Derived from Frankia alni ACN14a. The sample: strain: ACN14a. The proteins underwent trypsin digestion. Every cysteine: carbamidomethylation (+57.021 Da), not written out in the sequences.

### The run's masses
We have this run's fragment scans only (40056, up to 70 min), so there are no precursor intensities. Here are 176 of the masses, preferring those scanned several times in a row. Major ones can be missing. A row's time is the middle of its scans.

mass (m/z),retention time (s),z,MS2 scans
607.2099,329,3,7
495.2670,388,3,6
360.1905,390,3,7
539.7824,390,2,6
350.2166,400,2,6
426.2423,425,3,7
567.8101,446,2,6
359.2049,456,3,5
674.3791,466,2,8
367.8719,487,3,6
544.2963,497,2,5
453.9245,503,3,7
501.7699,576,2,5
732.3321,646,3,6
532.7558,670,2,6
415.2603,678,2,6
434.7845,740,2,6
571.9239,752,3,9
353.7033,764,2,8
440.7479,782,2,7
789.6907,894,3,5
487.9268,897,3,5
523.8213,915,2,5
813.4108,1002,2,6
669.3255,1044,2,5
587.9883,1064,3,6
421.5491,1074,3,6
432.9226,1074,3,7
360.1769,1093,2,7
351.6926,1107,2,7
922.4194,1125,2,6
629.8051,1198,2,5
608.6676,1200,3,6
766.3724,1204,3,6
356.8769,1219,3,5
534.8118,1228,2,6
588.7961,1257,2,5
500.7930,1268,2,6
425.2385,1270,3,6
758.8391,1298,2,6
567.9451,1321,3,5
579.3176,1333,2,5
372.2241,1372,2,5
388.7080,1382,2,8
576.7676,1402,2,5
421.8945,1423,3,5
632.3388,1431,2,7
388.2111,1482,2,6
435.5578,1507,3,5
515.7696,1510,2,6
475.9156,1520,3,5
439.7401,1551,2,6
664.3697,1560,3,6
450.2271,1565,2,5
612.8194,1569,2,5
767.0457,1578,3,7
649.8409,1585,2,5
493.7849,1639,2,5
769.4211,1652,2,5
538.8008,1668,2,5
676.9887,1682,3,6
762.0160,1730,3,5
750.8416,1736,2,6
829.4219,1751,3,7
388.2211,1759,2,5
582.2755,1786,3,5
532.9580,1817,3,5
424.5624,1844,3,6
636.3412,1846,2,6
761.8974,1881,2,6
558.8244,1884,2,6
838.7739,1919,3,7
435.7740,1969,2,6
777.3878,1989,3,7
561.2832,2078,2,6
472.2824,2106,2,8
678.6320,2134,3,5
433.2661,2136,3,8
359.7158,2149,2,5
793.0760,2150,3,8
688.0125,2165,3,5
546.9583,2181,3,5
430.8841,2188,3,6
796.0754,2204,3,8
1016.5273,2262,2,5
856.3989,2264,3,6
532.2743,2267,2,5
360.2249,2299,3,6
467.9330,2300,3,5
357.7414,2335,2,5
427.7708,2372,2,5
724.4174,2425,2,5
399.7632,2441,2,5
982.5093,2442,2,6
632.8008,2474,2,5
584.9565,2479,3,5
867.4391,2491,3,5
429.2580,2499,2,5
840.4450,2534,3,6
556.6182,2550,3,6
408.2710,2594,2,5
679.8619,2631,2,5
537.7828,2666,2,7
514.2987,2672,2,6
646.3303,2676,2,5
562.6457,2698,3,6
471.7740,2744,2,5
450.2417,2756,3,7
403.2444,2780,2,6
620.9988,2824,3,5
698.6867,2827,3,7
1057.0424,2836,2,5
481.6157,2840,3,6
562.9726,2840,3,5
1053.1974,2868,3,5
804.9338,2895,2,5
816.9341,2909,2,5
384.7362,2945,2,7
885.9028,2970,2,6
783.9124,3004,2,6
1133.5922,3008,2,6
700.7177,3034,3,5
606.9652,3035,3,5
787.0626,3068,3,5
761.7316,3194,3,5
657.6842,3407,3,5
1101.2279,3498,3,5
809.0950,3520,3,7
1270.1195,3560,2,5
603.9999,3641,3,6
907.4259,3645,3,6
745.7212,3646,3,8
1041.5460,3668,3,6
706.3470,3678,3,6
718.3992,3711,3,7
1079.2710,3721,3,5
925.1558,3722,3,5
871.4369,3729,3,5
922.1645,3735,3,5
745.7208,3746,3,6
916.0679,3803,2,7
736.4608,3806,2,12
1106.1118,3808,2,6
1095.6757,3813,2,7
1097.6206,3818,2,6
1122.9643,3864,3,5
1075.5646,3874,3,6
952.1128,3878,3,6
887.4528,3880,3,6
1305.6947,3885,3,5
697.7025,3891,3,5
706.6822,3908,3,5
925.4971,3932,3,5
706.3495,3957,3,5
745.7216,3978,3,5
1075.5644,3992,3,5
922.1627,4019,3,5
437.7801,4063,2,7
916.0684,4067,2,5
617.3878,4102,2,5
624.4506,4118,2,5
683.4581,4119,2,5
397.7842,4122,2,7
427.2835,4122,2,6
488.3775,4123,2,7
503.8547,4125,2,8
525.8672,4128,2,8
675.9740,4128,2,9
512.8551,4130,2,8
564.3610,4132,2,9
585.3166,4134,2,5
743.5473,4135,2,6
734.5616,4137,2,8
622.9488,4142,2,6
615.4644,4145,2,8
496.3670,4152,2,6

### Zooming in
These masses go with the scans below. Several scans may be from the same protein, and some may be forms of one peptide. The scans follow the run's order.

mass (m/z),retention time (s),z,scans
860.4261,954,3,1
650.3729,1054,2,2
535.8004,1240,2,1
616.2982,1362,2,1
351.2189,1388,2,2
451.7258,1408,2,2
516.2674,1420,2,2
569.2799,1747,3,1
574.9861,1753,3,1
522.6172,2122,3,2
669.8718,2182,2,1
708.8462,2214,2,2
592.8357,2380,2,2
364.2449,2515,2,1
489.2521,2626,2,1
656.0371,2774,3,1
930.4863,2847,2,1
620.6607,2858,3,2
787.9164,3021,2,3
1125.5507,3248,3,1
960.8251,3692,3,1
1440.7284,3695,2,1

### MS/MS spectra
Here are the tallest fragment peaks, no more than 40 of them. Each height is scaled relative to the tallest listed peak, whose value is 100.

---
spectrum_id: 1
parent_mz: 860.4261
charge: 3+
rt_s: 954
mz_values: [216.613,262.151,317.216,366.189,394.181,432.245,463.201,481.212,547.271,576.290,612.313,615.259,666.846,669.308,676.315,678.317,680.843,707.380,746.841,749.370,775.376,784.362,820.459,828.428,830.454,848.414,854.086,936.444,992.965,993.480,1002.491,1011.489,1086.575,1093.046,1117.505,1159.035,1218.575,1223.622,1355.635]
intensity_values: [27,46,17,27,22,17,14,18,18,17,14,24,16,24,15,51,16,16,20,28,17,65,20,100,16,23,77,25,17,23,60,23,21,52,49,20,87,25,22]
Hits: unknown
A peptide near this m/z would explain some peaks: AGGAHSIILHEHHTDSSPGAAGTAGAR, 3+, precursor 860.09. Ions: 394.181 = b5, 481.212 = b6, 707.380 = b8, 828.428 = y10, 1002.491 = y12, 1086.575 = b11, 1218.575 = y14, 1223.622 = b12, 1355.635 = y15

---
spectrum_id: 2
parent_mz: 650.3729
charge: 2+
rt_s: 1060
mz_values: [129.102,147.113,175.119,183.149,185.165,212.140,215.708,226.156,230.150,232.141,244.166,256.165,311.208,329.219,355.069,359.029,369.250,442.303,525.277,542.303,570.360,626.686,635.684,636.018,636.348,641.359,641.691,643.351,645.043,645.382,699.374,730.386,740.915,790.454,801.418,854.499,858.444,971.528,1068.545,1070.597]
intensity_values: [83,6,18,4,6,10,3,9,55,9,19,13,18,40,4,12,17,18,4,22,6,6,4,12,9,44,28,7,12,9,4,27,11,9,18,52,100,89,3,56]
Hits:
- TKVLGASTPAQAR (very strong)
Identified fragments: 858.444 = y9, 971.528 = y10, 1070.597 = y11, 230.150 = b2, 329.219 = b3, 730.386 = y7, 542.303 = y5, 311.208 = b3-H2O, 175.119 = y1, 442.303 = b4, 801.418 = y8, 212.140 = b2-H2O, 643.351 = y6, 570.360 = b6, 525.277 = y5-NH3

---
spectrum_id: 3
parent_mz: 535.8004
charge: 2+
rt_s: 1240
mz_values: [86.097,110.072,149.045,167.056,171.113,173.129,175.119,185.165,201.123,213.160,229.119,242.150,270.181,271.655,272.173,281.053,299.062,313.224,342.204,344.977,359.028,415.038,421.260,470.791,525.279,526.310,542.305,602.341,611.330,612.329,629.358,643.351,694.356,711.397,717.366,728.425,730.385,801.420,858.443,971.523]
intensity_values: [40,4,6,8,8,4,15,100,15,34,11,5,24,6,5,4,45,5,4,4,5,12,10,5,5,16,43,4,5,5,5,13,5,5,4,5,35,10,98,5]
Against scan 2, this peptide measures about 229.14 Da lighter. The peaks in common include that scan's y1, y5, y6, y7, y8, y9 and y10. Shifted by that mass: scan 2's b4 to 213.160 (b2 here).
Hits:
- VLGASTPAQAR (very strong)
Identified fragments: 185.165 = a2, 858.443 = y9, 542.305 = y5, 86.097 = Imm-L/I, 730.385 = y7, 213.160 = b2, 270.181 = b3, 175.119 = y1, 643.351 = y6, 801.420 = y8, 171.113 = LG internal, 271.655 = y5²⁺, 971.523 = y10, 242.150 = LGA internal, 525.279 = y5-NH3

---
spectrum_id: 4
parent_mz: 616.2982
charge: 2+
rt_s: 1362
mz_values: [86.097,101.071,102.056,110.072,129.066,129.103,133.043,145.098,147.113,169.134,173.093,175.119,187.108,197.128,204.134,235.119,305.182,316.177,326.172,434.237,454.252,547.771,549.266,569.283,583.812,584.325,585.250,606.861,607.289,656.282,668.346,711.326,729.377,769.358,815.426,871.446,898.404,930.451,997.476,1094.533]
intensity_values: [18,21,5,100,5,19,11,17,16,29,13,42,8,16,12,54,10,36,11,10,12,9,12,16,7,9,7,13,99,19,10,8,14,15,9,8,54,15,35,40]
Hits:
- HPVELAYCSR (very strong)
Identified fragments: 110.072 = Imm-H, 607.289 = parent-H2O²⁺, 898.404 = y7, 235.119 = b2, 175.119 = y1, 1094.533 = y9, 316.177 = b3-H2O, 997.476 = y8, 169.134 = PV-CO internal, 656.282 = y5, 86.097 = Imm-L/I, 197.128 = PV internal, 769.358 = y6, 326.172 = PVE internal, 133.043 = Imm-C(cam), 547.771 = y9²⁺, 585.250 = y4, 102.056 = Imm-E

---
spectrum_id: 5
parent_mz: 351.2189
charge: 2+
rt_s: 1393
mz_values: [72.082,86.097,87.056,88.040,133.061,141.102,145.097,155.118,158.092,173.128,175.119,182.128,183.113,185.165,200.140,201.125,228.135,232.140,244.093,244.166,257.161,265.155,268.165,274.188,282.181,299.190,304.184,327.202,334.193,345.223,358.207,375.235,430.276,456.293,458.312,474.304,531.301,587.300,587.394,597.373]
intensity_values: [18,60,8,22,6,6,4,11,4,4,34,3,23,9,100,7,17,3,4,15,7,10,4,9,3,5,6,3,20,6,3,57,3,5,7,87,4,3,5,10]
Hits:
- VGAVTVR (strong)
Identified fragments: 200.140 = a3, 474.304 = y4, 375.235 = y3, 175.119 = y1, 183.113 = VT-H2O internal, 72.082 = Imm-V, 228.135 = b3, 274.188 = y2, 257.161 = y2-NH3, 201.125 = VT internal, 456.293 = y4-H2O, 158.092 = y1-NH3, 173.128 = VT-CO internal, 327.202 = b4, 358.207 = y3-NH3

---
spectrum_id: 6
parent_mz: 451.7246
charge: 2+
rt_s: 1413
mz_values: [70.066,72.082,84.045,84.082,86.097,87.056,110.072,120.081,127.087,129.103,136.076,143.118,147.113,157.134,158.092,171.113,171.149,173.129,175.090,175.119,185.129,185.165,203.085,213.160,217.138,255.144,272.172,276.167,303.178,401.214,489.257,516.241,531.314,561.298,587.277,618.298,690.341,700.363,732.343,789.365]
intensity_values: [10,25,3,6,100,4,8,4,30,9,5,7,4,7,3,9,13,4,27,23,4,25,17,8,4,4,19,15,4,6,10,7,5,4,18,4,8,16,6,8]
Hits:
- AMLADEPR (very strong)
Identified fragments: 86.097 = Imm-L/I, 175.090 = a2, 175.119 = y1, 272.172 = y2, 587.277 = y5, 203.085 = b2, 700.363 = y6, 70.066 = Imm-P, 516.241 = y4, 157.134 = LA-CO internal, 401.214 = y3, 185.129 = LA internal, 255.144 = y2-NH3, 158.092 = y1-NH3, 84.045 = Imm-E-H2O
Likely interfering peptide: LGNEWQR, 2+, precursor 451.73. Ions: 171.113 = b2, 303.178 = y2, 489.257 = y3, 618.298 = y4, 732.343 = y5, 789.365 = y6

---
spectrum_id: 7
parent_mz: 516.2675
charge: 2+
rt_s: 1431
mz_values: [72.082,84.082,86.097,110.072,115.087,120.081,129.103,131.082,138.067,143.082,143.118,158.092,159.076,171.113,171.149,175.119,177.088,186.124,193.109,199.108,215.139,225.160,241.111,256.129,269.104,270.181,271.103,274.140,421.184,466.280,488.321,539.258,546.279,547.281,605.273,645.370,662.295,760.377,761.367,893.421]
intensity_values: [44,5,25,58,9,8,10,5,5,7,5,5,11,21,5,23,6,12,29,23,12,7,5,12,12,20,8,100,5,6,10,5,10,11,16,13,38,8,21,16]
Hits:
- LGVVGPSGCGK via the M+1 peak (strong)
Identified fragments: 72.082 = Imm-V, 662.295 = y7, 86.097 = Imm-L/I, 761.367 = y8, 171.113 = b2, 270.181 = b3, 605.273 = y6, 186.124 = y2-H2O, 129.103 = y1-H2O, 84.082 = Imm-K-NH3, 143.118 = a2, 421.184 = y4

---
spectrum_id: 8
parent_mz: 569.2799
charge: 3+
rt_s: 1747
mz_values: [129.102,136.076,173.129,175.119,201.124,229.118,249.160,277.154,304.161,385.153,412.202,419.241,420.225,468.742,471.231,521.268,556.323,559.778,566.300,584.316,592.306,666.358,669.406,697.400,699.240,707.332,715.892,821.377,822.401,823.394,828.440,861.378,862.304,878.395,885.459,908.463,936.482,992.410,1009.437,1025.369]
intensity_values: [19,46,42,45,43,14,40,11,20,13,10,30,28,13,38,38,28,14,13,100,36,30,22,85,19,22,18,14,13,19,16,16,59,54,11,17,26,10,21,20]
Hits:
- RGDAAILMGNDATSTGR (very strong)
Identified fragments: 584.316 = b6, 697.400 = b7, 878.395 = y9, 175.119 = y1, 471.231 = b5, 521.268 = y5, 592.306 = y6, 420.225 = y4, 556.323 = a6, 669.406 = a7, 707.332 = y7, 1009.437 = y10, 861.378 = y9-NH3, 828.440 = b8, 821.377 = y8, 566.300 = b6-H2O, 885.459 = b9, 992.410 = y10-NH3

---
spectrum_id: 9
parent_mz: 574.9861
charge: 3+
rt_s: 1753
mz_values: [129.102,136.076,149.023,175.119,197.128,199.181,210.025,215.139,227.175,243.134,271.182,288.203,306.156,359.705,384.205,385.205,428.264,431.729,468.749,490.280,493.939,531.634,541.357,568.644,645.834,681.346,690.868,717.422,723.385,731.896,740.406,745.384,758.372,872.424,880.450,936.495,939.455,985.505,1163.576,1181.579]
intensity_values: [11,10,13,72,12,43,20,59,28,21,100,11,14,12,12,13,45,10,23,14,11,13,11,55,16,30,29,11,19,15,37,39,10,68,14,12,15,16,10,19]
Hits:
- ELVEEVRNPDLPRR via the M+1 peak (moderate)
Identified fragments: 271.182 = y4²⁺, 175.119 = y1, 215.139 = a2, 568.644 = parent-H2O³⁺, 740.406 = y12²⁺, 681.346 = b6-H2O, 690.868 = y11²⁺, 243.134 = b2, 1181.579 = b10, 731.896 = y12-NH3²⁺, 531.634 = y13³⁺, 493.939 = y12³⁺, 541.357 = y4, 1163.576 = b10-H2O

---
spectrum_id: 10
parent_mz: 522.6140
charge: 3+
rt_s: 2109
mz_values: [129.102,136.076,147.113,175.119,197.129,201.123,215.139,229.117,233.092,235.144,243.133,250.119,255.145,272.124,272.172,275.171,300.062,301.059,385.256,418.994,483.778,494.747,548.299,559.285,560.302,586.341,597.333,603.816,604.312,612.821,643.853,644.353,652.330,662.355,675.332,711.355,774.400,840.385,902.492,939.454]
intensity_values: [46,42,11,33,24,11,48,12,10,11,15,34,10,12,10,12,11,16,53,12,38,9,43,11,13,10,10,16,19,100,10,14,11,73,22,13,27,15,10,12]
Hits:
- ELVEEVRNPDLPR (very strong)
Identified fragments: 612.821 = y10²⁺, 662.355 = y11²⁺, 385.256 = y3, 215.139 = a2, 548.299 = y9²⁺, 483.778 = y8²⁺, 175.119 = y1, 604.312 = y10-NH3²⁺, 603.816 = y10-H2O²⁺, 243.133 = b2, 229.117 = VE internal, 201.123 = VE-CO internal, 597.333 = y5, 255.145 = y2-NH3, 272.172 = y2
Likely interfering peptide: NYDGVLKVDGEVGAK, 3+, precursor 521.94. Ions: 147.113 = y1, 275.171 = y3, 560.302 = y6, 675.332 = y7, 774.400 = y8, 902.492 = y9

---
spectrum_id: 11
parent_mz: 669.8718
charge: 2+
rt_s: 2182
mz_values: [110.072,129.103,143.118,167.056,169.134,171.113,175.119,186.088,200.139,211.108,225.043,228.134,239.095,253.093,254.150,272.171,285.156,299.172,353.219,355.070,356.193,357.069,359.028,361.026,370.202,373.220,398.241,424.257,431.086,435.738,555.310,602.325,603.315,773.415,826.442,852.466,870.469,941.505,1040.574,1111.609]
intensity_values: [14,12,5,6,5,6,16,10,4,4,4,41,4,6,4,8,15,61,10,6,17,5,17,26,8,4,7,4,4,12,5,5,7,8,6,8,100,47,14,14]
Hits:
- INAVAPGLTETPR (very strong)
Identified fragments: 870.469 = y8, 299.172 = b3, 941.505 = y9, 228.134 = b2, 356.193 = y3-NH3, 175.119 = y1, 285.156 = NAV internal, 1040.574 = y10, 1111.609 = y11, 435.738 = y8²⁺, 186.088 = NA internal, 773.415 = y7, 852.466 = y8-H2O, 272.171 = y2, 398.241 = b4, 603.315 = y5, 171.113 = AV internal, 143.118 = AV-CO internal, 373.220 = y3, 211.108 = b2-NH3, 200.139 = a2

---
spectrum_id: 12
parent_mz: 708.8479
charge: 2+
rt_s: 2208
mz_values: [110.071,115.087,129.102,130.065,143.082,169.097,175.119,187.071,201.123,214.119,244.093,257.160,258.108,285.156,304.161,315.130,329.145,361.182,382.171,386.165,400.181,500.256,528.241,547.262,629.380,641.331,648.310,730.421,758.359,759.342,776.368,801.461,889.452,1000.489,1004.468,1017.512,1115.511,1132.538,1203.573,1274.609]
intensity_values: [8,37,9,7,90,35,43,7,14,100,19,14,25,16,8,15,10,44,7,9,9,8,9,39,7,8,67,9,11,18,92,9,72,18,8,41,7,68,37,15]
Hits:
- AAAADQLQTWGER (very strong)
Identified fragments: 214.119 = b3, 776.368 = y6, 143.082 = b2, 889.452 = y7, 1132.538 = y9, 648.310 = y5, 361.182 = y3, 175.119 = y1, 1017.512 = y8, 547.262 = y4, 115.087 = a2, 1203.573 = y10, 258.108 = AAD internal, 244.093 = DQ internal, 1000.489 = y8-NH3, 759.342 = y6-NH3, 285.156 = b4, 1274.609 = y11, 315.130 = ADQ internal, 257.160 = a4, 758.359 = y6-H2O, 329.145 = AAAD internal, 386.165 = AADQ internal, 528.241 = b6, 400.181 = b5, 641.331 = b7, 500.256 = y8-H2O²⁺, 304.161 = y2, 187.071 = AD internal, 1115.511 = y9-NH3, 382.171 = b5-H2O

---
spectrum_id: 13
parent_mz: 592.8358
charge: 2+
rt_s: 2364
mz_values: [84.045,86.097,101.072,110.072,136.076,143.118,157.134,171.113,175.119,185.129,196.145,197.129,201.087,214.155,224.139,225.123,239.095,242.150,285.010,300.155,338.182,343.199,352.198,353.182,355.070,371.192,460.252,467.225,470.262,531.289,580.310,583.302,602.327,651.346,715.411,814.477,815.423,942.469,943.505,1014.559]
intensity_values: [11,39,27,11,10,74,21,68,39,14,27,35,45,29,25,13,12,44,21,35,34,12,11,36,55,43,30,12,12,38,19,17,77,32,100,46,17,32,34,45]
Hits:
- AVAEVIAAGVER (very strong)
Identified fragments: 715.411 = y7, 602.327 = y6, 143.118 = a2, 171.113 = b2, 814.477 = y8, 1014.559 = y10, 201.087 = AE internal, 242.150 = b3, 371.192 = b4, 175.119 = y1, 86.097 = Imm-L/I, 531.289 = y5, 353.182 = b4-H2O, 300.155 = VAE internal, 460.252 = y4, 214.155 = a3, 224.139 = b3-H2O, 157.134 = IA-CO internal, 185.129 = IA internal, 470.262 = b5, 343.199 = a4, 84.045 = Imm-E-H2O
Likely interfering peptide: QLQYALEYR, 2+, precursor 592.31. Ions: 338.182 = y2, 467.225 = y3, 580.310 = y4, 651.346 = y5, 942.469 = y7

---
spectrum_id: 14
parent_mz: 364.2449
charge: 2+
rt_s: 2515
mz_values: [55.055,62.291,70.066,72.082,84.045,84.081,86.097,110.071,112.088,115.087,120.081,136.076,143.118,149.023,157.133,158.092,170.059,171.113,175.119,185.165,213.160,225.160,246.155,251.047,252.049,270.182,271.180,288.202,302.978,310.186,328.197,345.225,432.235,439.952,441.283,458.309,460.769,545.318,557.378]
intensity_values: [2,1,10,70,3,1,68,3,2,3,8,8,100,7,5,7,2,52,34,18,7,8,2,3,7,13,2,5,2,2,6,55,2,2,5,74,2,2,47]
Hits:
- GLVLGIR (very strong)
Identified fragments: 143.118 = a2, 458.309 = y4, 72.082 = Imm-V, 86.097 = Imm-L/I, 345.225 = y3, 171.113 = b2, 557.378 = y5, 175.119 = y1, 185.165 = LV-CO internal, 270.182 = b3, 158.092 = y1-NH3, 213.160 = LV internal, 328.197 = y3-NH3, 441.283 = y4-NH3, 288.202 = y2, 112.088 = Imm-R-NH3, 271.180 = y2-NH3

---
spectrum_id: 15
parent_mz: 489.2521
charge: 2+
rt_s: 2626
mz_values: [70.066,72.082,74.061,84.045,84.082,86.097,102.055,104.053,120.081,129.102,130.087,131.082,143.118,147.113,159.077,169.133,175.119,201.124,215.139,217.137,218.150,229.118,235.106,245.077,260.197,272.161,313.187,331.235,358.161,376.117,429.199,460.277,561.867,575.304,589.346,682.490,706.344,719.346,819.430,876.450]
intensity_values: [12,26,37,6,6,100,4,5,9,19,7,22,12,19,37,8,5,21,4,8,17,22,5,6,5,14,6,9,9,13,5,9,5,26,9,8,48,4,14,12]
Hits:
- TGLMDELAK (very strong)
Identified fragments: 86.097 = Imm-L/I, 706.344 = y6, 74.061 = a1, 159.077 = b2, 575.304 = y5, 131.082 = a2, 201.124 = y2-NH3, 129.102 = y1-H2O, 147.113 = y1, 218.150 = y2, 819.430 = y7, 272.161 = b3, 376.117 = MDE internal, 876.450 = y8, 358.161 = DEL internal, 331.235 = y3, 460.277 = y4, 130.087 = y1-NH3, 84.045 = Imm-E-H2O, 84.082 = Imm-K-NH3, 245.077 = DE internal, 104.053 = Imm-M, 429.199 = DELA internal, 102.055 = Imm-E

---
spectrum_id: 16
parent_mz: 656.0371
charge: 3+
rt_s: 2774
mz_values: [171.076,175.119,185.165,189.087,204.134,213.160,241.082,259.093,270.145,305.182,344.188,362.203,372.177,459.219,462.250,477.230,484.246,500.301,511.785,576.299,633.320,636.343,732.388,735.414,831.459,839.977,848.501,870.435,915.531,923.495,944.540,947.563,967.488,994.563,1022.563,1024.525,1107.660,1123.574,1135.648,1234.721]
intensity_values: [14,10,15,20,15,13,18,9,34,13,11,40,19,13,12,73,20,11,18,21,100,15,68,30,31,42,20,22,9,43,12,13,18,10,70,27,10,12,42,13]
Hits:
- TSVPDRPAVVLVVGVN(+0.98)GTGK (very strong)
Identified fragments: 633.320 = y7, 477.230 = y5, 1022.563 = b10, 732.388 = y8, 923.495 = b9, 839.977 = y17²⁺, 1135.648 = b11, 362.203 = y4, 270.145 = b3-H2O, 831.459 = y9, 576.299 = y6, 189.087 = b2, 511.785 = b10²⁺, 204.134 = y2, 636.343 = PDRPAV internal, 185.165 = VL-CO internal, 171.076 = b2-H2O, 305.182 = y3, 213.160 = VL internal, 459.219 = y5-H2O, 1234.721 = b12, 462.250 = b9²⁺, 944.540 = y10, 994.563 = a10

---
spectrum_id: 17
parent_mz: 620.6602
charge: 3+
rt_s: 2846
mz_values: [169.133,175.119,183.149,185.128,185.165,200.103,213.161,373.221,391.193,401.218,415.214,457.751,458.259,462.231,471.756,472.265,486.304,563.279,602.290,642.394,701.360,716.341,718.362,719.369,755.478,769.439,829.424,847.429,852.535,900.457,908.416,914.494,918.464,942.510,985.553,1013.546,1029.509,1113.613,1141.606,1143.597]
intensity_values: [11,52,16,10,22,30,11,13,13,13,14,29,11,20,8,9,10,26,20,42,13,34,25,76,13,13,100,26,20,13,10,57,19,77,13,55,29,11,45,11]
Hits:
- AMLRDELLAQVGTATDR (very strong)
Identified fragments: 829.424 = b7, 942.510 = b8, 719.369 = y7, 1013.546 = b9, 175.119 = y1, 1141.606 = b10, 716.341 = b6, 200.103 = AQ internal, 563.279 = y5, 847.429 = y8, 462.231 = y4, 602.290 = y6-H2O, 918.464 = y9, 415.214 = b7²⁺, 900.457 = y9-H2O, 391.193 = y3, 985.553 = a9, 701.360 = y7-H2O, 1113.613 = a10, 185.128 = LA internal, 471.756 = b8²⁺
Likely interfering peptide: LEGHADGVETPLGVLPTR, 3+, precursor 621.00. Ions: 373.221 = y3, 486.304 = y4, 642.394 = y6, 755.478 = y7, 852.535 = y8, 908.416 = b9

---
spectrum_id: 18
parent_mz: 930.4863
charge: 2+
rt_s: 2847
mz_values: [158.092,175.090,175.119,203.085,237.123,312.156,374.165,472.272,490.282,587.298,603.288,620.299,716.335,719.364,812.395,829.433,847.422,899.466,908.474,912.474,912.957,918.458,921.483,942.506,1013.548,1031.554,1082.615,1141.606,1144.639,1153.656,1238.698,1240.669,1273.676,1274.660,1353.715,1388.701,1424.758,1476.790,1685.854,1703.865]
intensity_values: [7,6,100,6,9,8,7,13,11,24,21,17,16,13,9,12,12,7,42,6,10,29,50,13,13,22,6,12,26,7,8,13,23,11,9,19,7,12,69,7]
Same neutral mass as scan 17, in a different charge state and at about the same time. Recurring here: that scan's b7, b8, b9, b10, y1, y7, y8 and y9.
Hits:
- AMLRDELLAQVGTATDR (very strong)
Identified fragments: 175.119 = y1, 1685.854 = b16, 921.483 = parent-H2O²⁺, 918.458 = y9, 1144.639 = y11, 587.298 = b5, 1273.676 = y12, 1031.554 = y10, 1388.701 = y13, 620.299 = y6, 716.335 = b6, 1240.669 = b11, 942.506 = b8, 1013.548 = b9, 472.272 = b4, 719.364 = y7, 829.433 = b7, 1141.606 = b10, 847.422 = y8, 812.395 = b7-NH3, 158.092 = y1-NH3, 374.165 = y3-NH3, 175.090 = a2, 203.085 = b2

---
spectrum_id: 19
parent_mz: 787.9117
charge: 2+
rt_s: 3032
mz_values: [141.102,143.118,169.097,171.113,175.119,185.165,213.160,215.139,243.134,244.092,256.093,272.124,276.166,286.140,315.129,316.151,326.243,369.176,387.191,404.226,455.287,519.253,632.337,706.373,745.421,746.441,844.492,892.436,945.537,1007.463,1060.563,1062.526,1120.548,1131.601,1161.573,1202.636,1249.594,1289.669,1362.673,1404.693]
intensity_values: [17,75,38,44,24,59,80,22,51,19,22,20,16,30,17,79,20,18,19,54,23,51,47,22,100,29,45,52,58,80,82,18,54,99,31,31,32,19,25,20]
Hits:
- GIDSAADTVLIDTAGR (strong)
Identified fragments: 745.421 = y7, 1131.601 = y11, 1060.563 = y10, 213.160 = VL internal, 316.151 = IDS internal, 143.118 = a2, 185.165 = VL-CO internal, 945.537 = y9, 404.226 = y4, 519.253 = y5, 632.337 = y6, 844.492 = y8, 171.113 = b2, 1202.636 = y12, 286.140 = b3, 175.119 = y1, 326.243 = VLI internal, 1404.693 = y14, 387.191 = IDSA internal, 1289.669 = y13

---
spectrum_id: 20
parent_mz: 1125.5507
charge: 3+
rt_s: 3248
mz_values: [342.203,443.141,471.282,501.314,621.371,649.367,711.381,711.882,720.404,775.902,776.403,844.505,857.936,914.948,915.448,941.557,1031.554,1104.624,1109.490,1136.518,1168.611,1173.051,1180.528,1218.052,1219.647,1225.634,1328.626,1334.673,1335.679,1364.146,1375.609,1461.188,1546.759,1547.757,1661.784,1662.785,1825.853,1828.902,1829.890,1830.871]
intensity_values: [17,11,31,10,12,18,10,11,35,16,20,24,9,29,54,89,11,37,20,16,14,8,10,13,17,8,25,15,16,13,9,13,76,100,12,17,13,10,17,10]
Hits: unassigned

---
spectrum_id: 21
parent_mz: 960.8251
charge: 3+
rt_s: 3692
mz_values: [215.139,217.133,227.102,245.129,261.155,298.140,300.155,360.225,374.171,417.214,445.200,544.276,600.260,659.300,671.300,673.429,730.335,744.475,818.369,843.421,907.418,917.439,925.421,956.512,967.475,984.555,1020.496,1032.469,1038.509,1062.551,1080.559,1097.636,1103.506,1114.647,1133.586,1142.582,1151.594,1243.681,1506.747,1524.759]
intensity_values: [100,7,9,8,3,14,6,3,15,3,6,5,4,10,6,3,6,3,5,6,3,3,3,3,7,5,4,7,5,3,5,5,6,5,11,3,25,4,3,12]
Hits:
- LIGLGEGPDDLAPFEPEAFVDALLGEPV (weak)
Identified fragments: 215.139 = y2, 1151.594 = b12, 374.171 = PFE internal, 298.140 = PEA internal, 1524.759 = b15, 1133.586 = b12-H2O, 659.300 = PEAFVD internal, 227.102 = EP internal, 245.129 = PF internal, 217.133 = PF-CO internal, 967.475 = b10, 671.300 = PFEPEA internal, 300.155 = LGE internal, 1080.559 = b11, 544.276 = PEAFV internal, 1062.551 = b11-H2O, 1506.747 = b15-H2O

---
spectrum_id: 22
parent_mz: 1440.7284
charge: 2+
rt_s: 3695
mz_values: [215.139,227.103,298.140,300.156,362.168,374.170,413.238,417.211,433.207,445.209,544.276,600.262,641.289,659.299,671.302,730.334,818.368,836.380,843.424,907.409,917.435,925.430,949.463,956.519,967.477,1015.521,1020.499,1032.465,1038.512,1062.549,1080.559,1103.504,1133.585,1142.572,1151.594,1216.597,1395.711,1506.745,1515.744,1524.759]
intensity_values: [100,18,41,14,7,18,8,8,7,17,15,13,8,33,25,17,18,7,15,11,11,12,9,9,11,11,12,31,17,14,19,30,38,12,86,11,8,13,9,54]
Hits:
- LIGLGEGPDDLAPFEPEAFVDALLGEPV (weak)
Identified fragments: 215.139 = y2, 1151.594 = b12, 1524.759 = b15, 298.140 = PEA internal, 1133.585 = b12-H2O, 659.299 = PEAFVD internal, 671.302 = PFEPEA internal, 1080.559 = b11, 227.103 = EP internal, 374.170 = PFE internal, 445.209 = APFE internal, 544.276 = PEAFV internal, 1062.549 = b11-H2O, 300.156 = LGE internal, 1506.745 = b15-H2O, 967.477 = b10, 949.463 = b10-H2O, 1395.711 = b14, 413.238 = DALL internal, 362.168 = FVD internal, 433.207 = AFVD internal

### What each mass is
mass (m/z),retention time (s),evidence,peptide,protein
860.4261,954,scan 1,unknown,-
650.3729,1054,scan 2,TKVLGASTPAQAR,ftsY
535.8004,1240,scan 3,VLGASTPAQAR,ftsY
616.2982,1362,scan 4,HPVELAYCSR,cpfC
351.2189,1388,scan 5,VGAVTVR,ftsY
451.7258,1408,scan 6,AMLADEPR,ABC transporter ATP-binding protein (Q0RQG1)
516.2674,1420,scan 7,LGVVGPSGCGK via the M+1 peak,ABC transporter ATP-binding protein (Q0RQG1)
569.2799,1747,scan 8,RGDAAILMGNDATSTGR,cpfC
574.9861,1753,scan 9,ELVEEVRNPDLPRR via the M+1 peak (uncertain),"cpfC, if the peptide is right"
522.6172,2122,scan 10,ELVEEVRNPDLPR,cpfC
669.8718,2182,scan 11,INAVAPGLTETPR,"Ketoreductase, short chain dehydrogenase/reductase family (Q0RTS7)"
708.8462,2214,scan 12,AAAADQLQTWGER,ftsY
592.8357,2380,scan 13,AVAEVIAAGVER,cpfC
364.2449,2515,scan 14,GLVLGIR,"Ketoreductase, short chain dehydrogenase/reductase family (Q0RTS7)"
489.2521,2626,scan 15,TGLMDELAK,ftsY
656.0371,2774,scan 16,TSVPDRPAVVLVVGVN(+0.98)GTGK,ftsY
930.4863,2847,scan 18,AMLRDELLAQVGTATDR,ftsY
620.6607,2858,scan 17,AMLRDELLAQVGTATDR,ftsY
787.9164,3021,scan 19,GIDSAADTVLIDTAGR,ftsY
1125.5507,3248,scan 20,unknown,-
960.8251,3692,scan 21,LIGLGEGPDDLAPFEPEAFVDALLGEPV (uncertain),"ftsY, if the peptide is right"
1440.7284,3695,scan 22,LIGLGEGPDDLAPFEPEAFVDALLGEPV (uncertain),"ftsY, if the peptide is right"

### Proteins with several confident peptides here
- Scans 2, 3, 5, 12, 15, 16, 17, 18 and 19: 8 peptides of Signal recognition particle receptor FtsY (ftsY, Q0RDN9). These scans cover residues 181-210, 214-233, 261-280, 298-313 and 318-326 of its 422 residues. Scans 21 and 22 may belong here too.
- Scans 4, 8, 10 and 13: 4 peptides of Coproporphyrin III ferrochelatase (cpfC, Q0RH75). These scans cover residues 209-220, 226-235, 314-326 and 367-383 of its 388 residues. Scan 9 may belong here too.
- Scans 6 and 7: 2 peptides of ABC transporter ATP-binding protein (FRAAL1558, Q0RQG1). These scans cover residues 57-67 and 201-208 of its 278 residues.
- Scans 11 and 14: 2 peptides of Ketoreductase, short chain dehydrogenase/reductase family (FRAAL0345, Q0RTS7). These scans cover residues 110-116 and 173-185 of its 258 residues.